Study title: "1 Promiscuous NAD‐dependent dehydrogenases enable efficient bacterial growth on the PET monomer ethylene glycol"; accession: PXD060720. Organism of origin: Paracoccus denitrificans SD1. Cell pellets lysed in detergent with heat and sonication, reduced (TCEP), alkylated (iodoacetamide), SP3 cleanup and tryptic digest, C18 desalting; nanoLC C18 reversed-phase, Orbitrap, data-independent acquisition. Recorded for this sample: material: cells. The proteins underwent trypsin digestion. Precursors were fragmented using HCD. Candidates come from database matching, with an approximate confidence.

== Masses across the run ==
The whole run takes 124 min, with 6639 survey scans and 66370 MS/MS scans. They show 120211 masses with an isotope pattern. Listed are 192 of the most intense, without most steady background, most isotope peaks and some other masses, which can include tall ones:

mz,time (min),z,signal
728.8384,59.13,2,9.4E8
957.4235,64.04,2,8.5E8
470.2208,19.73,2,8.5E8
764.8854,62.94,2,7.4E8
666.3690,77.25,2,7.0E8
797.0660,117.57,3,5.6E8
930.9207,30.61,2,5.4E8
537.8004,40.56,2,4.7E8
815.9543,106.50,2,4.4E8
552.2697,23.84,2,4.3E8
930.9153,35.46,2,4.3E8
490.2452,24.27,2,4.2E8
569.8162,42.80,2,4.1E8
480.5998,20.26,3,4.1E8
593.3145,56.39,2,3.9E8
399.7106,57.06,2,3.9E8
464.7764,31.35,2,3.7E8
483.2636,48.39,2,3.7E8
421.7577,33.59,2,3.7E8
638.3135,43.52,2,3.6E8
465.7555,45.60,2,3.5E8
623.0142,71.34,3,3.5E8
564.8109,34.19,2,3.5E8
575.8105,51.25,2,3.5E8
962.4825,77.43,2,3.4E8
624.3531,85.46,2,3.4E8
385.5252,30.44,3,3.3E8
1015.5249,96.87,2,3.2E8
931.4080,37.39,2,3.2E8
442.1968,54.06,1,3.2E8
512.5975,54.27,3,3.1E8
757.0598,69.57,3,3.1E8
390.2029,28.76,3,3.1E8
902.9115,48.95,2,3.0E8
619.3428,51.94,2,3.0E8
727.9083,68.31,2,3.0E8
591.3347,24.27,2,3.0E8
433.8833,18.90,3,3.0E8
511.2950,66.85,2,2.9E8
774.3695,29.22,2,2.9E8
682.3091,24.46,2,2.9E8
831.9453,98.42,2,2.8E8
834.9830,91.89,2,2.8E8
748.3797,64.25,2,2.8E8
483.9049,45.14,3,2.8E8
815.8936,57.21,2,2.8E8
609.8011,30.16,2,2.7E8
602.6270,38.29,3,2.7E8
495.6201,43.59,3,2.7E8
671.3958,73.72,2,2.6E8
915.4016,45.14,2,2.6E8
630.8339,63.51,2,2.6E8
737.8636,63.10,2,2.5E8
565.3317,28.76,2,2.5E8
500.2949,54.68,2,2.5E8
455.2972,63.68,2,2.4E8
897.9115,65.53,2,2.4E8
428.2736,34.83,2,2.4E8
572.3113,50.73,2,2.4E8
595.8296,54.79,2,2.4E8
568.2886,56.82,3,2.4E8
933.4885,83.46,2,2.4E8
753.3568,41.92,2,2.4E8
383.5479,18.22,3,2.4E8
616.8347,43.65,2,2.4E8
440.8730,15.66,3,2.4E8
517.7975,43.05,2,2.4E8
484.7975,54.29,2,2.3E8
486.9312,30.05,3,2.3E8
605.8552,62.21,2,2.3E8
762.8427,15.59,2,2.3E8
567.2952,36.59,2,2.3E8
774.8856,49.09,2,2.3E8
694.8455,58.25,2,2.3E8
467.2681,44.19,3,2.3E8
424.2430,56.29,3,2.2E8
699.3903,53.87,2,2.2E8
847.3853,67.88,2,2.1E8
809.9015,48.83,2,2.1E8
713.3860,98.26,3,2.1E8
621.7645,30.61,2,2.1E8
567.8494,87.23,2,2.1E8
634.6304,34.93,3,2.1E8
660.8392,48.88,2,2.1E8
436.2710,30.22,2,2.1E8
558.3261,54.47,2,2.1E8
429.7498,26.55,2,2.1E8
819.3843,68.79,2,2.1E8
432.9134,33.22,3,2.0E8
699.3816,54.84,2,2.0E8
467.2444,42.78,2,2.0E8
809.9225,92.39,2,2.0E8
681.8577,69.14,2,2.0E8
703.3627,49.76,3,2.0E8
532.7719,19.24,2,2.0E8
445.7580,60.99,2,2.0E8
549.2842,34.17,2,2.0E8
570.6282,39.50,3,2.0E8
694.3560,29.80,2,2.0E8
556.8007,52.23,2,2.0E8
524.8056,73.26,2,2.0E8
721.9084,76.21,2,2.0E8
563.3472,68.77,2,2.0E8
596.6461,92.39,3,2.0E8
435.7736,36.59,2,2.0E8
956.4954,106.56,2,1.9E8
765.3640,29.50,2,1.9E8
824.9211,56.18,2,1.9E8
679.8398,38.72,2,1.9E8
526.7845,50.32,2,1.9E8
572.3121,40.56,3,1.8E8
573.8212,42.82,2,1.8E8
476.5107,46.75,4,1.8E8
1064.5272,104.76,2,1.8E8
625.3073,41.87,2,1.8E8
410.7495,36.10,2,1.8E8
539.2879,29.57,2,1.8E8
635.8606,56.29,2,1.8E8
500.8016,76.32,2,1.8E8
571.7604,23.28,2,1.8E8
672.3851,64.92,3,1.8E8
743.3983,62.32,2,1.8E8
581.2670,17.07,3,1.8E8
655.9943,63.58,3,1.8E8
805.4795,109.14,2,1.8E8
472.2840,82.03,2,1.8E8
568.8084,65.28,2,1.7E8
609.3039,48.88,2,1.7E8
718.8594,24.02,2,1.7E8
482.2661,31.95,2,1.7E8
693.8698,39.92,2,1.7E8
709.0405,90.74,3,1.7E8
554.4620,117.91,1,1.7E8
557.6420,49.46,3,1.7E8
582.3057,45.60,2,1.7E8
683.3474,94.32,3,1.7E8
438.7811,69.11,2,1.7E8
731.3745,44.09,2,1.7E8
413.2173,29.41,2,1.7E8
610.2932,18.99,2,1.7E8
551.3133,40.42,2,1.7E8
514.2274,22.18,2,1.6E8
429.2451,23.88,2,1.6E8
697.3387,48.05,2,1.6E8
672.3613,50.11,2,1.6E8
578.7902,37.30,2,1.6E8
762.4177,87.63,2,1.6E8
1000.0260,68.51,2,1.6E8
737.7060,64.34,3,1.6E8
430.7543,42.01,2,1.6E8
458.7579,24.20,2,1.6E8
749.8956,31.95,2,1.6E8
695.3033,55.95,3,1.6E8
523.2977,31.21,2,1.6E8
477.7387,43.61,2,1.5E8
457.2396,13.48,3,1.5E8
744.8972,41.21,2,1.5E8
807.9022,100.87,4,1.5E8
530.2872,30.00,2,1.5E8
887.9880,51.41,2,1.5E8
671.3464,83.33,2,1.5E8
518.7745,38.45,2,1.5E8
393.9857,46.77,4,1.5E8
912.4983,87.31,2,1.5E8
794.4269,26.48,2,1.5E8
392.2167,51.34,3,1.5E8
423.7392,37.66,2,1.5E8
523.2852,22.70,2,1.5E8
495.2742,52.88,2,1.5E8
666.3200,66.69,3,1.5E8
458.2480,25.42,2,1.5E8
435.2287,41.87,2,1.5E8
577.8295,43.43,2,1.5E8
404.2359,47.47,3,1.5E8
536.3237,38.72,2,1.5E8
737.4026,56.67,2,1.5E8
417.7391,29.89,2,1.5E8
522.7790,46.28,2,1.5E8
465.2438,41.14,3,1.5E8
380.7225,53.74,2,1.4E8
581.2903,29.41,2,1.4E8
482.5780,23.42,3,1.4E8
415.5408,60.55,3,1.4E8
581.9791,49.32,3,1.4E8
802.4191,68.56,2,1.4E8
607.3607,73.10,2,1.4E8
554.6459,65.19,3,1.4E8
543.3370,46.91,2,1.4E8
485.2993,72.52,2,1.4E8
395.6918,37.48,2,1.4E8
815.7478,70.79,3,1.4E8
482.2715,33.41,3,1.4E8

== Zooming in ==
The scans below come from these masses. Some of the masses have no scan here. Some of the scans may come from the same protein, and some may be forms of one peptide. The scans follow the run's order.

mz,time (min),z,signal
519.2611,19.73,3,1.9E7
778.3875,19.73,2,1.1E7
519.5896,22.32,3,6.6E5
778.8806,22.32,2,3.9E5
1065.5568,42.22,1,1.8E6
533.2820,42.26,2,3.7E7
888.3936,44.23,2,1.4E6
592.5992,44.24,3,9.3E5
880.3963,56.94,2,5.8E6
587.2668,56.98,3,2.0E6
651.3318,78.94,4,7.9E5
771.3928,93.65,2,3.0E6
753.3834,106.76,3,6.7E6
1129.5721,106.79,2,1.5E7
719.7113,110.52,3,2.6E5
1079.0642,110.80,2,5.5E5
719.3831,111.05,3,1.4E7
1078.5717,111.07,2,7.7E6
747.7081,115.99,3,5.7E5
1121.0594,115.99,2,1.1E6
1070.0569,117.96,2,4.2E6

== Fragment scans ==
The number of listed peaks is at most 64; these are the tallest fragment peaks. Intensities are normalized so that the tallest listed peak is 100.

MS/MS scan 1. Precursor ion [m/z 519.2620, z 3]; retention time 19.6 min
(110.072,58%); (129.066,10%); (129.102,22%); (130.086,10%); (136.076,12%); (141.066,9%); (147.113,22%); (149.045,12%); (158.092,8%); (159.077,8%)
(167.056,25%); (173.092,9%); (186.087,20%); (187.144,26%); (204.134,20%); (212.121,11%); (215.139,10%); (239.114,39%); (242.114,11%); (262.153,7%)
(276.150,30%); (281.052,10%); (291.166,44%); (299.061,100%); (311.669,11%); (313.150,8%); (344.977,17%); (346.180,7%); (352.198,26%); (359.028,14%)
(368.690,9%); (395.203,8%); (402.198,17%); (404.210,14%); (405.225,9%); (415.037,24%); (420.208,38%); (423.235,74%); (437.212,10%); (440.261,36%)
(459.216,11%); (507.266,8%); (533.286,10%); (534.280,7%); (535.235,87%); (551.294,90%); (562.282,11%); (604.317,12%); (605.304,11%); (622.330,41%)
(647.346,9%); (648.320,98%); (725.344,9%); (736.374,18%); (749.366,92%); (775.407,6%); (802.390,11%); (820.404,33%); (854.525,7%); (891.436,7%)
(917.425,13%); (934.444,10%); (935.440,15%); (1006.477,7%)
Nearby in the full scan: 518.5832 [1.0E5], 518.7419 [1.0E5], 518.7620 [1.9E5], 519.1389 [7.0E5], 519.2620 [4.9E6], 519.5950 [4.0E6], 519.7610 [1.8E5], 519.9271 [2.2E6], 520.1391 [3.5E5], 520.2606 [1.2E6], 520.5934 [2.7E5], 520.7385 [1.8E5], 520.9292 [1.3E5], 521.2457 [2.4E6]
Likeliest peptide: HTIAQANATLDESGK
Probability: 99%
Also possible: nothing close
Annotated peaks:
mz,ion
147.113,y1
204.134,y2
291.166,y3
420.208,y4
535.235,y5
648.320,y6
749.366,y7
820.404,y8
934.444,y9
239.114,b2
352.198,b3
423.235,b4
212.121,b4^2
551.294,b5
276.150,b5^2
622.330,b6
311.669,b6^2
736.374,b7
368.690,b7^2
404.210,b8^2
129.102,y1-18
130.086,y1-17
402.198,y4-18
802.390,y8-18
917.425,y9-17
459.216,y9-17^2
405.225,b4-18
533.286,b5-18
604.317,b6-18
605.304,b6-17
395.203,b8-18^2
891.436,b9-17
158.092,int. AN-28
173.092,int. AT
186.087,int. AN
187.144,int. TI-28
215.139,int. TI
110.072,imm(H)

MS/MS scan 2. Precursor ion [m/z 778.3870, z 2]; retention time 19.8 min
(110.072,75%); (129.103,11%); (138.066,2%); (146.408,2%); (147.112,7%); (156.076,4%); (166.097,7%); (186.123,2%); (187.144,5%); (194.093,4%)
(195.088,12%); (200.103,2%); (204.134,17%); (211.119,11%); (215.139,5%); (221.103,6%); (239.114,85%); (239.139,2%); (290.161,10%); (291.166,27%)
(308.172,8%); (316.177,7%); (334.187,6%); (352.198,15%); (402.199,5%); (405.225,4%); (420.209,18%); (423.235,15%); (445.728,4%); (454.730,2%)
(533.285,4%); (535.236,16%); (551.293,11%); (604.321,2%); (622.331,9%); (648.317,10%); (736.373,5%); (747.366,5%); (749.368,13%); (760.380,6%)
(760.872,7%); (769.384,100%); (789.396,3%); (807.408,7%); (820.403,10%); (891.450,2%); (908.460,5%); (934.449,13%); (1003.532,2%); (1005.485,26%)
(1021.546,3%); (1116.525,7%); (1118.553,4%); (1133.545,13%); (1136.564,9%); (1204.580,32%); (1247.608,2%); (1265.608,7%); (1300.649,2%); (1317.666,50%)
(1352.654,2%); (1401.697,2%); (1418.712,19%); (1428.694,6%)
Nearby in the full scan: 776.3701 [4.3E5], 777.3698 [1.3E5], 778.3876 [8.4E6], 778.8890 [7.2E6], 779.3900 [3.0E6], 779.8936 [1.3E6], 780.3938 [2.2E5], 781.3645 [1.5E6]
The same neutral mass as scan 1, at another charge and at about the same time. Recurring here: scan 1's y2, y3, y4, y5, y6, y7, y8 and y9.
Likeliest peptide: HTIAQANATLDESGK
Probability: 99%
Also possible: nothing close
Annotated peaks:
mz,ion
147.112,y1
204.134,y2
291.166,y3
420.209,y4
535.236,y5
648.317,y6
749.368,y7
820.403,y8
934.449,y9
1005.485,y10
1133.545,y11
1204.580,y12
1317.666,y13
1418.712,y14
239.114,b2
352.198,b3
423.235,b4
551.293,b5
622.331,b6
736.373,b7
807.408,b8
908.460,b9
454.730,b9^2
1021.546,b10
1136.564,b11
1265.608,b12
1352.654,b13
129.103,y1-18
186.123,y2-18
402.199,y4-18
1116.525,y11-17
1300.649,y13-17
1401.697,y14-17
221.103,b2-18
334.187,b3-18
405.225,b4-18
533.285,b5-18
604.321,b6-18
789.396,b8-18
445.728,b9-18^2
1003.532,b10-18
1118.553,b11-18
1247.608,b12-18
211.119,a2
769.384,prec-18^2
187.144,int. TI-28
200.103,int. AQ
215.139,int. TI
110.072,imm(H)

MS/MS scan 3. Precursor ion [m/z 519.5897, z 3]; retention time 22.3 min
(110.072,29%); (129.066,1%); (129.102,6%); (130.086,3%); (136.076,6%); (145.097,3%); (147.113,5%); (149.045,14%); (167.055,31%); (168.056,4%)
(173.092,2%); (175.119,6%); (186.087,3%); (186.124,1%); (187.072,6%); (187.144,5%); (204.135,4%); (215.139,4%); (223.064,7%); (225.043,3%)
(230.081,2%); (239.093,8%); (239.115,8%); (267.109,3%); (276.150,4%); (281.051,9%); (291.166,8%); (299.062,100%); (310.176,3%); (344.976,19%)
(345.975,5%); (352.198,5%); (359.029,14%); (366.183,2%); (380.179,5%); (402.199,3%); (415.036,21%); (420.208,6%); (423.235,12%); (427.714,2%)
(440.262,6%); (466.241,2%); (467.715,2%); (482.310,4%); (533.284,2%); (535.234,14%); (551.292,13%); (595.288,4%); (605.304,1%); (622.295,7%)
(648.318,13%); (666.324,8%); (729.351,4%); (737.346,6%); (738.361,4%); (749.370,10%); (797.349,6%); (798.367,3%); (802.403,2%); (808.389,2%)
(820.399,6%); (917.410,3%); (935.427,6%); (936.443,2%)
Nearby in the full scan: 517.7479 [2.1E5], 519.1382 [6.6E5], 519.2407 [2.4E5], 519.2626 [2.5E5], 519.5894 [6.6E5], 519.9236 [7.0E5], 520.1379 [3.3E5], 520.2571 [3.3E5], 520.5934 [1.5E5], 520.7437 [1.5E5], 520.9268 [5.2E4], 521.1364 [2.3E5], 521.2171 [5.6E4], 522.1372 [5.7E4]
Relative to scan 1, this peptide measures about 0.98 Da heavier. The peaks in common include scan 1's y1, y2, y3, y4, y5, y6, y7 and y8. Shifted by that mass: scan 1's b7 to 737.346, y9 to 935.427.
Likeliest peptide: HTIAQAN(deam)ATLDESGK
Probability: 99%
Also possible: nothing close
Annotated peaks:
mz,ion
147.113,y1
204.135,y2
291.166,y3
420.208,y4
535.234,y5
648.318,y6
749.370,y7
820.399,y8
935.427,y9
239.115,b2
352.198,b3
423.235,b4
551.292,b5
276.150,b5^2
737.346,b7
808.389,b8
129.102,y1-18
130.086,y1-17
186.124,y2-18
402.199,y4-18
366.183,y7-18^2
802.403,y8-18
917.410,y9-18
533.284,b5-18
605.304,b6-17
110.072,imm(H)

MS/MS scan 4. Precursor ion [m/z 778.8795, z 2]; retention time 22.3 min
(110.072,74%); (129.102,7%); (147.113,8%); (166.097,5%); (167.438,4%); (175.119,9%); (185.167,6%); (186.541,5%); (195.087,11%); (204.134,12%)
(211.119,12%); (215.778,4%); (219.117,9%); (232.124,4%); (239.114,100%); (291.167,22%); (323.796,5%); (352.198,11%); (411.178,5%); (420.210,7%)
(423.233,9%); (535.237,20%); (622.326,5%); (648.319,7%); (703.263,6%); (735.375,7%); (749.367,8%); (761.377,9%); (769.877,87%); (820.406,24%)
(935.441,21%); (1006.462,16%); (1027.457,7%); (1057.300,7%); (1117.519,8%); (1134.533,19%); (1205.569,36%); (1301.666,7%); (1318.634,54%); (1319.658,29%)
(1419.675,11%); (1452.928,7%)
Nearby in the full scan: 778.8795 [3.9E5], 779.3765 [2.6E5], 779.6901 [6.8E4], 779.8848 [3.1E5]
The same neutral mass as scan 3, at another charge and at about the same time. Recurring here: that scan's y2, y3, y4, y5, y6, y7, y8 and y9.
Likeliest peptide: HTIAQAN(deam)ATLDESGK
Probability: 99%
Also possible: nothing close
Annotated peaks:
mz,ion
147.113,y1
204.134,y2
291.167,y3
420.210,y4
535.237,y5
648.319,y6
749.367,y7
820.406,y8
935.441,y9
1006.462,y10
1134.533,y11
1205.569,y12
1318.634,y13
1419.675,y14
239.114,b2
352.198,b3
423.233,b4
622.326,b6
129.102,y1-18
1117.519,y11-17
211.119,a2
769.877,prec-18^2
110.072,imm(H)

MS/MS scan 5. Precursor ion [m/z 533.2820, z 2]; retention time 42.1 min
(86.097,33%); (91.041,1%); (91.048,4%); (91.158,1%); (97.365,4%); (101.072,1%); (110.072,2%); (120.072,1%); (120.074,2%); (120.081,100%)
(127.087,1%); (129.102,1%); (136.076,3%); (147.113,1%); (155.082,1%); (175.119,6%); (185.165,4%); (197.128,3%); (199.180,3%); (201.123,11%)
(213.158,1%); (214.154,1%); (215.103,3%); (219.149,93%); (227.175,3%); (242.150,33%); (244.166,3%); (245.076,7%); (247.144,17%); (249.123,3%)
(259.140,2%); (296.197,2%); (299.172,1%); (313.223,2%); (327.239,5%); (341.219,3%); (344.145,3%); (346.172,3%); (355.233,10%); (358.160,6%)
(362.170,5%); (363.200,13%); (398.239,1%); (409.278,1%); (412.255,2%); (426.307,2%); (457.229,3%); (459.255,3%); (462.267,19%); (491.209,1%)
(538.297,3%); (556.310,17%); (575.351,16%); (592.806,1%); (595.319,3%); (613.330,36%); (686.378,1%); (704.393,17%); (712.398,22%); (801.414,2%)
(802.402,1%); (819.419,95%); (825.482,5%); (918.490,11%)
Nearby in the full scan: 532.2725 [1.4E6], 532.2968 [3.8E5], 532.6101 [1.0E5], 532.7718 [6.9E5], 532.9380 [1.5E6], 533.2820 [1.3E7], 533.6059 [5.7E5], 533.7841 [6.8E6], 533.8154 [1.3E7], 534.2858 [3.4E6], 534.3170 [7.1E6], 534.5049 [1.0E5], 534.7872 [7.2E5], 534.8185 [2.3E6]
Likeliest peptide: FVDELVSTR
Probability: 99%
Also possible: nothing close
Annotated peaks:
mz,ion
175.119,y1
363.200,y3
462.267,y4
575.351,y5
704.393,y6
819.419,y7
918.490,y8
247.144,b2
362.170,b3
491.209,b4
259.140,y2-17
346.172,y3-17
686.378,y6-18
801.414,y7-18
219.149,a2
185.165,int. LV-28
213.158,int. LV
215.103,int. VD
245.076,int. DE
344.145,int. VDE
358.160,int. DEL
457.229,int. VDEL
86.097,imm(L/I)
120.081,imm(F)
Probably mixed in: GALLVGPPGTGK, 2+, precursor 533.82. Ions: y1 147.113, b3 242.150, b4 355.233, y5 459.255, y6 556.310, y7 613.330, y8 712.398, y9 825.482

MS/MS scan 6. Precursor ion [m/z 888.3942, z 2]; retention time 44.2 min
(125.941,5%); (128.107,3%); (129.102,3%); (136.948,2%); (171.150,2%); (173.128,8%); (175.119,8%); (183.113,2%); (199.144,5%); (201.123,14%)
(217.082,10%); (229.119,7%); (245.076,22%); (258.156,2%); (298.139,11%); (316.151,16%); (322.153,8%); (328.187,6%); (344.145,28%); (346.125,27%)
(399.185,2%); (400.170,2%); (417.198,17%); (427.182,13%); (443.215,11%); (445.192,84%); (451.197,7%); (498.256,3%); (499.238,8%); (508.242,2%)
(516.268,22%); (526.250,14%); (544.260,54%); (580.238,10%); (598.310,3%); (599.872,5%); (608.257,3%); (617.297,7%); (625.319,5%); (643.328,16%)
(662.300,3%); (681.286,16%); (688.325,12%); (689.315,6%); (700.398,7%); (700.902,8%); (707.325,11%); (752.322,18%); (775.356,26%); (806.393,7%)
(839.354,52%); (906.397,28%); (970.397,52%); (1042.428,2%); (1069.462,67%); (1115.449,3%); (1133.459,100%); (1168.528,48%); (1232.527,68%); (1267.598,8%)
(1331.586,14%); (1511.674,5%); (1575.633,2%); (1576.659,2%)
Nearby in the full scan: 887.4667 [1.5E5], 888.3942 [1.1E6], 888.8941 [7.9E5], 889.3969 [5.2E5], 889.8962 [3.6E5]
Likeliest peptide: VTDEVVYMSATEEM(ox)R
Probability: 99%
Also possible: nothing close
Annotated peaks:
mz,ion
175.119,y1
322.153,y2
451.197,y3
580.238,y4
681.286,y5
752.322,y6
839.354,y7
970.397,y8
1133.459,y9
1232.527,y10
1331.586,y11
201.123,b2
316.151,b3
445.192,b4
544.260,b5
643.328,b6
806.393,b7
258.156,y2-64
688.325,y6-64
775.356,y7-64
906.397,y8-64
1069.462,y9-64
1115.449,y9-18
1168.528,y10-64
608.257,y10-17^2
1267.598,y11-64
1511.674,y13-64
183.113,b2-18
298.139,b3-18
427.182,b4-18
526.250,b5-18
625.319,b6-18
173.128,a2
417.198,a4
516.268,a5
171.150,int. VV-28
199.144,int. VV
217.082,int. TD
229.119,int. EV
245.076,int. DE
328.187,int. EVV
344.145,int. DEV
346.125,int. TDE
443.215,int. DEVV

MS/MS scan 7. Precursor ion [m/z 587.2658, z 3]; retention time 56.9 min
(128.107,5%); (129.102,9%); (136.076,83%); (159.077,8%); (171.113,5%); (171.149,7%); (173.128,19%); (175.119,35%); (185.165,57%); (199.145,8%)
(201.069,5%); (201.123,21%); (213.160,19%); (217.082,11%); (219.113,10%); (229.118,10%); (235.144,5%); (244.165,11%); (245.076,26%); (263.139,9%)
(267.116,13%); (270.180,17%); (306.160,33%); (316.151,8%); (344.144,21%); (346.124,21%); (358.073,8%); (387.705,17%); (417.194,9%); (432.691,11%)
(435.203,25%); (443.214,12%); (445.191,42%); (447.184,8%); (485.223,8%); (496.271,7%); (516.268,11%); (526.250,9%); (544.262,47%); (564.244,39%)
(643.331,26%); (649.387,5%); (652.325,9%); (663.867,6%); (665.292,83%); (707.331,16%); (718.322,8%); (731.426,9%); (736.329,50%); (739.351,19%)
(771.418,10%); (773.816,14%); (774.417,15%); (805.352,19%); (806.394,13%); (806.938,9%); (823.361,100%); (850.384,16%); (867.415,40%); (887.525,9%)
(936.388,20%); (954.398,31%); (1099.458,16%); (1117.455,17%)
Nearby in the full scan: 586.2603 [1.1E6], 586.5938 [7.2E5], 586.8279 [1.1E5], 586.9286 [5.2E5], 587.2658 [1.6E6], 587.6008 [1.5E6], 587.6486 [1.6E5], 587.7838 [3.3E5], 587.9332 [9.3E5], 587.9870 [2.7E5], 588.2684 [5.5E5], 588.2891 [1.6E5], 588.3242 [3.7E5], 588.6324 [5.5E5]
Against scan 6, this peptide measures about 16.00 Da lighter. The peaks in common include scan 6's b2, b3, b4, b5, b6, b7 and y1. Moved by the same mass: that scan's y2 to 306.160, y3 to 435.203, y4 to 564.244, y5 to 665.292, y6 to 736.329.
Likeliest peptide: VTDEVVYMSATEEMR
Probability: 99%
Also possible: nothing close
Annotated peaks:
mz,ion
175.119,y1
306.160,y2
435.203,y3
564.244,y4
665.292,y5
736.329,y6
823.361,y7
954.398,y8
1117.455,y9
201.123,b2
316.151,b3
445.191,b4
544.262,b5
643.331,b6
806.394,b7
417.194,y3-18
718.322,y6-18
805.352,y7-18
936.388,y8-18
1099.458,y9-18
526.250,b5-18
173.128,a2
516.268,a5
159.077,int. SA
171.149,int. VV-28
199.145,int. VV
217.082,int. TD
229.118,int. EV
235.144,int. VY-28
245.076,int. DE
263.139,int. VY
344.144,int. DEV
346.124,int. TDE
443.214,int. DEVV
136.076,imm(Y)

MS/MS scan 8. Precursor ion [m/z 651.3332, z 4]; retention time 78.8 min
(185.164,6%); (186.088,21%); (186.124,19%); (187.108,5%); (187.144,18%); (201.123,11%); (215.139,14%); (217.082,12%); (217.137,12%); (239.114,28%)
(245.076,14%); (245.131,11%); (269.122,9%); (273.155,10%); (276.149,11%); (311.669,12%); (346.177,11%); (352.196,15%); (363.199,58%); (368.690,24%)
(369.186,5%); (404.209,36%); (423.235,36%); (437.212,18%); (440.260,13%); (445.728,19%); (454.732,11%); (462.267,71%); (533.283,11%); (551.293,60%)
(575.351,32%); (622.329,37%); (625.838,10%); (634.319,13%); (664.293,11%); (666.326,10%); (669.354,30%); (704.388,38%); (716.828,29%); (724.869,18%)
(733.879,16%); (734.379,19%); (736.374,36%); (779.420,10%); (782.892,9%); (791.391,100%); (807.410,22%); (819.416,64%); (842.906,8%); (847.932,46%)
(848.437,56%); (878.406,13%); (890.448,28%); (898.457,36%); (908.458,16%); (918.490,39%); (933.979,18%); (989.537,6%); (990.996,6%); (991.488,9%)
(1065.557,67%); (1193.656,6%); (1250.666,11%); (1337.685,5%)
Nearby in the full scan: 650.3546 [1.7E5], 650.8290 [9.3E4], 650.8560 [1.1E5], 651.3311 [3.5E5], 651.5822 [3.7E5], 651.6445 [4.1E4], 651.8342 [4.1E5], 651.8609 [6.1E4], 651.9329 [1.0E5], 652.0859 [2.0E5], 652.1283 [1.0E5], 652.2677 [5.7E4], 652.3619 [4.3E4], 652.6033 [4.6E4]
Compared with scan 1, this peptide measures about 1046.54 Da heavier. Recurring here: scan 1's b4, b5, b5^2, b6, b6^2, b7, b7^2 and b8^2. Shifted by that mass: scan 1's y1 to 1193.656 (y10 here), y2 to 1250.666 (y11 here).
Likeliest peptide: HTIAQANATLDESGKFVDELVSTR
Probability: 99%
Also possible: nothing close
Annotated peaks:
mz,ion
363.199,y3
462.267,y4
575.351,y5
704.388,y6
819.416,y7
918.490,y8
1065.557,y9
533.283,y9^2
1193.656,y10
1250.666,y11
625.838,y11^2
669.354,y12^2
733.879,y13^2
791.391,y14^2
847.932,y15^2
898.457,y16^2
933.979,y17^2
990.996,y18^2
239.114,b2
352.196,b3
423.235,b4
551.293,b5
276.149,b5^2
622.329,b6
311.669,b6^2
736.374,b7
368.690,b7^2
807.410,b8
404.209,b8^2
908.458,b9
454.732,b9^2
724.869,y13-18^2
890.448,b9-18
445.728,b9-18^2
779.420,a8
186.088,int. AN
186.124,int. GK
187.108,int. VS
187.144,int. TI-28
215.139,int. TI
217.082,int. ES
245.076,int. DE
273.155,int. SGK
734.379,y13^2 M+1
848.437,y15^2 M+1

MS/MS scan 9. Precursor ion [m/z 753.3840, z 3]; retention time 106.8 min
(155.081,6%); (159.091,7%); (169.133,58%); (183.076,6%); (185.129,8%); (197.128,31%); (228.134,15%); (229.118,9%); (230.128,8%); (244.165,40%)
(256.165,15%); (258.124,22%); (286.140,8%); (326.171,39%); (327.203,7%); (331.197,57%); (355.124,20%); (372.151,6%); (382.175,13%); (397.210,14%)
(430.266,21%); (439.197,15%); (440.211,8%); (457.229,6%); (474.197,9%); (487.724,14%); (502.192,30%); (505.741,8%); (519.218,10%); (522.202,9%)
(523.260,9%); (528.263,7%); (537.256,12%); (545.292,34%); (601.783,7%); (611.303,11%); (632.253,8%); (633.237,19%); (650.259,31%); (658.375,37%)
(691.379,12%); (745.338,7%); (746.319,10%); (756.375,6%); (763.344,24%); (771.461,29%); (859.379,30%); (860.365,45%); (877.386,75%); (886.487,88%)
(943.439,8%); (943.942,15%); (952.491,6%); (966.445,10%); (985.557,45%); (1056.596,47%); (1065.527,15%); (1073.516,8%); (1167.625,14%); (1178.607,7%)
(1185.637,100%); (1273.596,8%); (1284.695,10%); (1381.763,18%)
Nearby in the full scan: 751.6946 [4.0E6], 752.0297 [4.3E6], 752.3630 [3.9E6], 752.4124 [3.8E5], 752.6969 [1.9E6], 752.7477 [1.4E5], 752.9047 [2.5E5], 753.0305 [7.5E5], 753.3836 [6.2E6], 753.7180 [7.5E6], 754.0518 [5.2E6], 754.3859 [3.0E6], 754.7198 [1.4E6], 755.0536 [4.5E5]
Likeliest peptide: QAGDFMLNPVEAVDLIDVSPK
Probability: 99%
Also possible: nothing close
Annotated peaks:
mz,ion
244.165,y2
331.197,y3
430.266,y4
545.292,y5
658.375,y6
771.461,y7
886.487,y8
985.557,y9
1056.596,y10
1185.637,y11
1284.695,y12
1381.763,y13
691.379,y13^2
372.151,b4
519.218,b5
650.259,b6
763.344,b7
877.386,b8
1073.516,b10
1273.596,b12
528.263,y5-17
1167.625,y11-18
183.076,b2-17
355.124,b4-17
502.192,b5-17
632.253,b6-18
633.237,b6-17
745.338,b7-18
746.319,b7-17
859.379,b8-18
860.365,b8-17
169.133,int. PV-28
197.128,int. PV
228.134,int. LN
229.118,int. VE
286.140,int. AVD
326.171,int. PVE
397.210,int. PVEA
440.211,int. NPVE
457.229,int. DLID
611.303,int. PVEAVD

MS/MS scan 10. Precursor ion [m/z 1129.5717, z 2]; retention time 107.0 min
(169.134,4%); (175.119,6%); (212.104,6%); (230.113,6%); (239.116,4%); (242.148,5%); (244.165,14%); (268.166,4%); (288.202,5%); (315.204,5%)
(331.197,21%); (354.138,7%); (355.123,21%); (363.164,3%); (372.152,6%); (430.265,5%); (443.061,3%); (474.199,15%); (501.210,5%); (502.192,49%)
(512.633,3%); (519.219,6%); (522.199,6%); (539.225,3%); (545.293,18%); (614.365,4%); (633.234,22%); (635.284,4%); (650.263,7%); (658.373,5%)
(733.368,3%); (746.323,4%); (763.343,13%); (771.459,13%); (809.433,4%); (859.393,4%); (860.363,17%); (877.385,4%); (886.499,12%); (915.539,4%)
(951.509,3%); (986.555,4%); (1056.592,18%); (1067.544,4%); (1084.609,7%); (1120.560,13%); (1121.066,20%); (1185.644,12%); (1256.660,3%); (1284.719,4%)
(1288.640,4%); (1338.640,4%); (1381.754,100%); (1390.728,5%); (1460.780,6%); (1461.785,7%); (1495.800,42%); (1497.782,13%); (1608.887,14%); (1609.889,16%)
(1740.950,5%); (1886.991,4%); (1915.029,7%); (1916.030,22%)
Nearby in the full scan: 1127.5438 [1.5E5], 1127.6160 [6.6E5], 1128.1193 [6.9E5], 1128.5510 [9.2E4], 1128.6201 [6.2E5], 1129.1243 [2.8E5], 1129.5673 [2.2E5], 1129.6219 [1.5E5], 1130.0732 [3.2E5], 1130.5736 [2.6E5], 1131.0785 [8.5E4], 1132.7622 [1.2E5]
The same neutral mass as scan 9, in a different charge state and at about the same time. Recurring here: that scan's y3, y4, y5, y6, y7, y10, y11 and y13.
Likeliest peptide: QAGDFMLNPVEAVDLIDVSPK
Probability: 99%
Also possible: nothing close
Annotated peaks:
mz,ion
244.165,y2
331.197,y3
430.265,y4
545.293,y5
658.373,y6
771.459,y7
1056.592,y10
1185.644,y11
1381.754,y13
1495.800,y14
1608.887,y15
1886.991,y17
372.152,b4
519.219,b5
650.263,b6
763.343,b7
877.385,b8
239.116,b3-18
354.138,b4-18
355.123,b4-17
501.210,b5-18
502.192,b5-17
633.234,b6-17
746.323,b7-17
860.363,b8-17
1120.560,prec-18^2
1121.066,prec-17^2
212.104,int. NP
1609.889,y15 M+1

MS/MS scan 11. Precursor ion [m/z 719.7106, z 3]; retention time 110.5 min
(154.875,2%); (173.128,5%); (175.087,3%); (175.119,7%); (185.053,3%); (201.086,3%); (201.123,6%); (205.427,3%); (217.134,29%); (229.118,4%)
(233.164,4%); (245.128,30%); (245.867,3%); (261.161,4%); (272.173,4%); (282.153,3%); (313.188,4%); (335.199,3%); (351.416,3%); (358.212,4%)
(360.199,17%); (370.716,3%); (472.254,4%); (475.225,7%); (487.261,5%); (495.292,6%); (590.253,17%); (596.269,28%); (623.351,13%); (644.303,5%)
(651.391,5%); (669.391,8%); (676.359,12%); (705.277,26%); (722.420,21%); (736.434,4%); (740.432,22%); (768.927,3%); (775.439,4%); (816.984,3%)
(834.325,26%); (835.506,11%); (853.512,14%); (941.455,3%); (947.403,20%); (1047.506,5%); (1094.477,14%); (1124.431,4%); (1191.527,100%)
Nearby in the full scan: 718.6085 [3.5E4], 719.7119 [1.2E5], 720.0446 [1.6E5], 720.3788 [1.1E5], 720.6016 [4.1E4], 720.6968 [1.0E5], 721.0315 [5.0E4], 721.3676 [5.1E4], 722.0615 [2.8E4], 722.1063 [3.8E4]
Likeliest peptide: QLVSVAAALIPFLEN(deam)DDANR
Probability: 99%
Also possible: nothing close
Annotated peaks:
mz,ion
175.119,y1
360.199,y3
475.225,y4
590.253,y5
705.277,y6
834.325,y7
947.403,y8
1094.477,y9
1191.527,y10
596.269,y10^2
669.391,b7
740.432,b8
853.512,b9
644.303,y11-17^2
651.391,b7-18
722.420,b8-18
835.506,b9-18
217.134,int. PF-28
233.164,int. FL-28
245.128,int. PF
261.161,int. FL
313.188,int. VAAA
358.212,int. IPF

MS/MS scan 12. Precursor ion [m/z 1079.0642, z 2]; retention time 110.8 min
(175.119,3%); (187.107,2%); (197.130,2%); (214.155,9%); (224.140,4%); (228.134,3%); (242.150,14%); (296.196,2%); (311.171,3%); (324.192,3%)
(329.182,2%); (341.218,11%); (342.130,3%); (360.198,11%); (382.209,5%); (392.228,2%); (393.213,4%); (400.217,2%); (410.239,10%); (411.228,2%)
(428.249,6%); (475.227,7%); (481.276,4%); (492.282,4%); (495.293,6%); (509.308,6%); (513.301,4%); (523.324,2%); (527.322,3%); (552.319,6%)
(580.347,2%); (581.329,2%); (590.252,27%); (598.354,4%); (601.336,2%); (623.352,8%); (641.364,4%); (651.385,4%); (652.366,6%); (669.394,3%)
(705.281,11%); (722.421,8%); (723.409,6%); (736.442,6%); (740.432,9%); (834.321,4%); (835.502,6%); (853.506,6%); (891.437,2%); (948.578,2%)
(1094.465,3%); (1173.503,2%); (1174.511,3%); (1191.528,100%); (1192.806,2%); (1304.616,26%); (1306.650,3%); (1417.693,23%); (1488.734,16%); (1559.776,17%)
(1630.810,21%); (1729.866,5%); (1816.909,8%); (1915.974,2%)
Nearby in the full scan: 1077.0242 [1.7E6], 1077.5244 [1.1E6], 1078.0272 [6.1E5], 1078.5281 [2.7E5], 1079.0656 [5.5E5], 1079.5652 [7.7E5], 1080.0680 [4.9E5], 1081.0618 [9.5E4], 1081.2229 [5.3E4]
Same neutral mass as scan 11, in a different charge state and at about the same time. Shared peaks include scan 11's y1, y3, y4, y5, y6, y7, y9 and y10.
Likeliest peptide: QLVSVAAALIPFLEN(deam)DDANR
Probability: 99%
Also possible: nothing close
Annotated peaks:
mz,ion
175.119,y1
360.198,y3
475.227,y4
590.252,y5
705.281,y6
834.321,y7
1094.465,y9
1191.528,y10
1304.616,y11
1417.693,y12
1488.734,y13
1559.776,y14
1630.810,y15
1729.866,y16
1816.909,y17
1915.974,y18
242.150,b2
341.218,b3
428.249,b4
527.322,b5
598.354,b6
669.394,b7
740.432,b8
853.506,b9
1173.503,y10-18
1174.511,y10-17
224.140,b2-18
324.192,b3-17
410.239,b4-18
411.228,b4-17
509.308,b5-18
580.347,b6-18
581.329,b6-17
651.385,b7-18
652.366,b7-17
722.421,b8-18
723.409,b8-17
835.502,b9-18
948.578,b10-18
214.155,a2
187.107,int. VS
329.182,int. SVAA

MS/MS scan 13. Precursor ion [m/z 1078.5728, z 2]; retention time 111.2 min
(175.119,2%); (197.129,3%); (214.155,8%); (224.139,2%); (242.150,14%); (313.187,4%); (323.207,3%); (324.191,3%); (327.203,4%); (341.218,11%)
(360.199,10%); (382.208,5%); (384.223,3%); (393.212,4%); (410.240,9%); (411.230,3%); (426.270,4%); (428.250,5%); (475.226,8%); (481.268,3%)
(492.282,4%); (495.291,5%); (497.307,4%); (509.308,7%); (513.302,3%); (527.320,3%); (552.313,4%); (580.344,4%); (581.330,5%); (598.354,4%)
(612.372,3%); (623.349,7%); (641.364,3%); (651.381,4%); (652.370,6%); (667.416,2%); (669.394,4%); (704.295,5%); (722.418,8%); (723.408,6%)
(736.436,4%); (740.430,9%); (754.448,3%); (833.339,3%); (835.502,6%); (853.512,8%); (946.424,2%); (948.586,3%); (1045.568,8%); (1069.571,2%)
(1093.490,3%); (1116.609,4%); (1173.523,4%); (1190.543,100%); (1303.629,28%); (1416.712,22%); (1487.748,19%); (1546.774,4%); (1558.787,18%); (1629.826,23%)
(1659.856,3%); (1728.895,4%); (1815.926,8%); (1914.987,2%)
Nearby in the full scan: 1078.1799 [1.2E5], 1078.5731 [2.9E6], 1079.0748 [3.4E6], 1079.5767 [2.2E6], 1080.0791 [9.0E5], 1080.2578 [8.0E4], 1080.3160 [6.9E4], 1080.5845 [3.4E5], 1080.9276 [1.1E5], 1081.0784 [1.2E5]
Compared with scan 11, this peptide measures about 0.98 Da lighter. Recurring here: that scan's b7, b8, b9, y1, y3 and y4. Shifted by that mass: scan 11's y6 to 704.295, y7 to 833.339, y8 to 946.424, y9 to 1093.490, y10 to 1190.543.
Likeliest peptide: QLVSVAAALIPFLENDDANR
Probability: 99%
Also possible: nothing close
Annotated peaks:
mz,ion
175.119,y1
360.199,y3
475.226,y4
704.295,y6
833.339,y7
946.424,y8
1093.490,y9
1190.543,y10
1303.629,y11
1416.712,y12
1487.748,y13
1558.787,y14
1629.826,y15
1728.895,y16
1815.926,y17
1914.987,y18
242.150,b2
341.218,b3
428.250,b4
527.320,b5
598.354,b6
669.394,b7
740.430,b8
853.512,b9
1173.523,y10-17
224.139,b2-18
323.207,b3-18
324.191,b3-17
410.240,b4-18
509.308,b5-18
580.344,b6-18
581.330,b6-17
651.381,b7-18
652.370,b7-17
722.418,b8-18
723.408,b8-17
835.502,b9-18
948.586,b10-18
214.155,a2
1069.571,prec-18^2
313.187,int. VAAA
327.203,int. AAAL

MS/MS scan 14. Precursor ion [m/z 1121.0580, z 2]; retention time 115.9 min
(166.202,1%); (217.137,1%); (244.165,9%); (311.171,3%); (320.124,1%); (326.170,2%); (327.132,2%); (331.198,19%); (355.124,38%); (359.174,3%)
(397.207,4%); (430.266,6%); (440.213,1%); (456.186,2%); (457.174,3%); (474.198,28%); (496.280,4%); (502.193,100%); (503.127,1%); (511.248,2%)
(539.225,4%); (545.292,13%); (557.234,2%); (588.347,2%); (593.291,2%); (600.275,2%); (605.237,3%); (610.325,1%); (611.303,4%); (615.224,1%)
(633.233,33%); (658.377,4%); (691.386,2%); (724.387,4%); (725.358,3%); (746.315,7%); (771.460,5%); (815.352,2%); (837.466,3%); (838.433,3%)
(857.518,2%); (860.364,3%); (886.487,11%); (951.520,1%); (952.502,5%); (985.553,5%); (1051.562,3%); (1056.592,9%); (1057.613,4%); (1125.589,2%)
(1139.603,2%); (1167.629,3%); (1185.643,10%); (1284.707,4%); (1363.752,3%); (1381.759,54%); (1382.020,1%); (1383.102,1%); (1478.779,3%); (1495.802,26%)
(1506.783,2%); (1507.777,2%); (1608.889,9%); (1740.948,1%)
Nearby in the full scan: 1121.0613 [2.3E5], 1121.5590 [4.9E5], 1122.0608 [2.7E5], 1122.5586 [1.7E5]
Against scan 10, this peptide measures about 17.03 Da lighter. The peaks in common include that scan's y5, y6, y7, y10, y11, y13, y14 and y15. Moved by the same mass: scan 10's b4 to 355.124, b5 to 502.193, b6 to 633.233, b7 to 746.315, b8 to 860.364.
Likeliest peptide: (pyro)-QAGDFMLNPVEAVDLIDVSPK
Probability: 99%
Also possible: nothing close
Annotated peaks:
mz,ion
244.165,y2
331.198,y3
430.266,y4
545.292,y5
658.377,y6
771.460,y7
886.487,y8
985.553,y9
1056.592,y10
1185.643,y11
1284.707,y12
1381.759,y13
691.386,y13^2
1495.802,y14
1608.889,y15
355.124,b4
502.193,b5
633.233,b6
746.315,b7
860.364,b8
1167.629,y11-18
1363.752,y13-18
1478.779,y14-17
615.224,b6-18
327.132,a4
474.198,a5
605.237,a6
311.171,int. NPV
320.124,int. GDF
326.170,int. PVE
359.174,int. MLN
397.207,int. PVEA
440.213,int. NPVE
496.280,int. PVEAV
611.303,int. PVEAVD

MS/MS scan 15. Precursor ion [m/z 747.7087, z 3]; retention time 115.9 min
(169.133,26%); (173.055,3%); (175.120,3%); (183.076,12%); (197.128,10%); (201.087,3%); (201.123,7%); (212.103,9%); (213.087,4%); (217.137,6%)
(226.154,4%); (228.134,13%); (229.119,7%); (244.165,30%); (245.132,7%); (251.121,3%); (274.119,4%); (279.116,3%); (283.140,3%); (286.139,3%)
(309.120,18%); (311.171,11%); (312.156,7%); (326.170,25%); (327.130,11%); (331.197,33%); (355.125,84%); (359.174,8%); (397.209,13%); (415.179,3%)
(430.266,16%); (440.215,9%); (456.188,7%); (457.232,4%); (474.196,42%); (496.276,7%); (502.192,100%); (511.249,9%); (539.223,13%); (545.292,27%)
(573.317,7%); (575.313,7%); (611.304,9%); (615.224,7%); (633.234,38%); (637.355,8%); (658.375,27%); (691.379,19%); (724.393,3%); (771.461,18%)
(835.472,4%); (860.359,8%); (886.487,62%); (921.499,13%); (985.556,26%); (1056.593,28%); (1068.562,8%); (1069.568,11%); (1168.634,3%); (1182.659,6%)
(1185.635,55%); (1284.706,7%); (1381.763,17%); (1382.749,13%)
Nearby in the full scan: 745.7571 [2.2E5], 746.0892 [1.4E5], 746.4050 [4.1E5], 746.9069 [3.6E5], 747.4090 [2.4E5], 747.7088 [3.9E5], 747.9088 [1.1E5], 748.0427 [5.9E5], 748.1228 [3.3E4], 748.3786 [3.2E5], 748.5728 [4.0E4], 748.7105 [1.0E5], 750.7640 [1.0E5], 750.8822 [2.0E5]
Same neutral mass as scan 14, at another charge and at about the same time. Recurring here: that scan's y7, y8, y9, y10, y11, y12, y13 and y13^2.
Likeliest peptide: (pyro)-QAGDFMLNPVEAVDLIDVSPK
Probability: 99%
Also possible: nothing close
Annotated peaks:
mz,ion
244.165,y2
331.197,y3
430.266,y4
545.292,y5
658.375,y6
771.461,y7
886.487,y8
985.556,y9
1056.593,y10
1185.635,y11
1284.706,y12
1381.763,y13
691.379,y13^2
183.076,b2
355.125,b4
502.192,b5
633.234,b6
860.359,b8
226.154,y2-18
615.224,b6-18
212.103,a3
327.130,a4
474.196,a5
169.133,int. PV-28
173.055,int. GD
197.128,int. PV
201.087,int. EA
201.123,int. VE-28
217.137,int. ML-28
228.134,int. LN
229.119,int. VE
245.132,int. ML
251.121,int. FM-28
279.116,int. FM
286.139,int. AVD
311.171,int. NPV
326.170,int. PVE
359.174,int. MLN
397.209,int. PVEA
415.179,int. EAVD
440.215,int. NPVE
457.232,int. DLID
496.276,int. PVEAV
611.304,int. PVEAVD

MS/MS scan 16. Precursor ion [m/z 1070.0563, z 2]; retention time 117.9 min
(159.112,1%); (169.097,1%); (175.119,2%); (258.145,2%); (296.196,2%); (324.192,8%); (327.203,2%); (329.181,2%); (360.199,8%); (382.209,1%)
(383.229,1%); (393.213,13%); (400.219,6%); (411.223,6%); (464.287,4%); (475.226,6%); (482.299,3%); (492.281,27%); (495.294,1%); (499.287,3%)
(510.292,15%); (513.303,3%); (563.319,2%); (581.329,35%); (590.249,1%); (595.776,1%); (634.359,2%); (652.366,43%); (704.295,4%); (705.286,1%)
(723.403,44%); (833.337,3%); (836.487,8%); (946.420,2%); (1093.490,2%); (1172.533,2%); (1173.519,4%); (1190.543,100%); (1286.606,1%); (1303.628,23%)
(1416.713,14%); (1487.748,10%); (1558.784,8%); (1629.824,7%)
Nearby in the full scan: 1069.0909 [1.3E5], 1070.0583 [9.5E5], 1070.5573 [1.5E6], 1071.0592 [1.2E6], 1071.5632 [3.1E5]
Compared with scan 13, this peptide measures about 17.03 Da lighter. Shared peaks include that scan's y8, y9, y10, y11, y12, y13, y14 and y15. Shifted by that mass: that scan's b3 to 324.192, b4 to 411.223, b5 to 510.292, b6 to 581.329, b7 to 652.366.
Likeliest peptide: (pyro)-QLVSVAAALIPFLENDDANR
Probability: 99%
Also possible: nothing close
Annotated peaks:
mz,ion
175.119,y1
360.199,y3
475.226,y4
590.249,y5
704.295,y6
833.337,y7
946.420,y8
1093.490,y9
1190.543,y10
595.776,y10^2
1303.628,y11
1416.713,y12
1487.748,y13
1558.784,y14
1629.824,y15
324.192,b3
411.223,b4
510.292,b5
581.329,b6
652.366,b7
723.403,b8
836.487,b9
1172.533,y10-18
1173.519,y10-17
1286.606,y11-17
393.213,b4-18
492.281,b5-18
563.319,b6-18
634.359,b7-18
296.196,a3
383.229,a4
482.299,a5
258.145,int. SVA
327.203,int. AAAL
329.181,int. SVAA

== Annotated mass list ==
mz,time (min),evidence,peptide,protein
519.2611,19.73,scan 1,HTIAQANATLDESGK,rpoB
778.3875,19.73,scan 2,HTIAQANATLDESGK,rpoB
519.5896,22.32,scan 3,HTIAQAN(deam)ATLDESGK,rpoB
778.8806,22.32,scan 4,HTIAQAN(deam)ATLDESGK,rpoB
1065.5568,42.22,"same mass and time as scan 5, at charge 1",FVDELVSTR,rpoB
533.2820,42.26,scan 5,FVDELVSTR,rpoB
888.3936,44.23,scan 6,VTDEVVYMSATEEM(ox)R,rpoB
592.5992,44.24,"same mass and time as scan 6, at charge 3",VTDEVVYMSATEEM(ox)R,rpoB
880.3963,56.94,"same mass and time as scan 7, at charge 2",VTDEVVYMSATEEMR,rpoB
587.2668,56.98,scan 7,VTDEVVYMSATEEMR,rpoB
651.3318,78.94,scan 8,HTIAQANATLDESGKFVDELVSTR,rpoB
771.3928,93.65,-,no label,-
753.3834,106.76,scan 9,QAGDFMLNPVEAVDLIDVSPK,rpoB
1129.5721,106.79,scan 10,QAGDFMLNPVEAVDLIDVSPK,rpoB
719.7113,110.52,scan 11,QLVSVAAALIPFLEN(deam)DDANR,rpoB
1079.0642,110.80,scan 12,QLVSVAAALIPFLEN(deam)DDANR,rpoB
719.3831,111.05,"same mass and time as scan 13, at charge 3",QLVSVAAALIPFLENDDANR,rpoB
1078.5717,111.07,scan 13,QLVSVAAALIPFLENDDANR,rpoB
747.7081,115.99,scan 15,(pyro)-QAGDFMLNPVEAVDLIDVSPK,rpoB
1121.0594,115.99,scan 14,(pyro)-QAGDFMLNPVEAVDLIDVSPK,rpoB
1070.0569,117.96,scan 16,(pyro)-QLVSVAAALIPFLENDDANR,rpoB

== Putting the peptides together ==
- Scans 1, 2, 3, 4, 5, 6, 7, 8, 9, 10, 11, 12, 13, 14, 15 and 16: 6 peptides of DNA-directed RNA polymerase subunit beta (rpoB, A1B015). These scans cover residues 623-702 of its 1382 residues.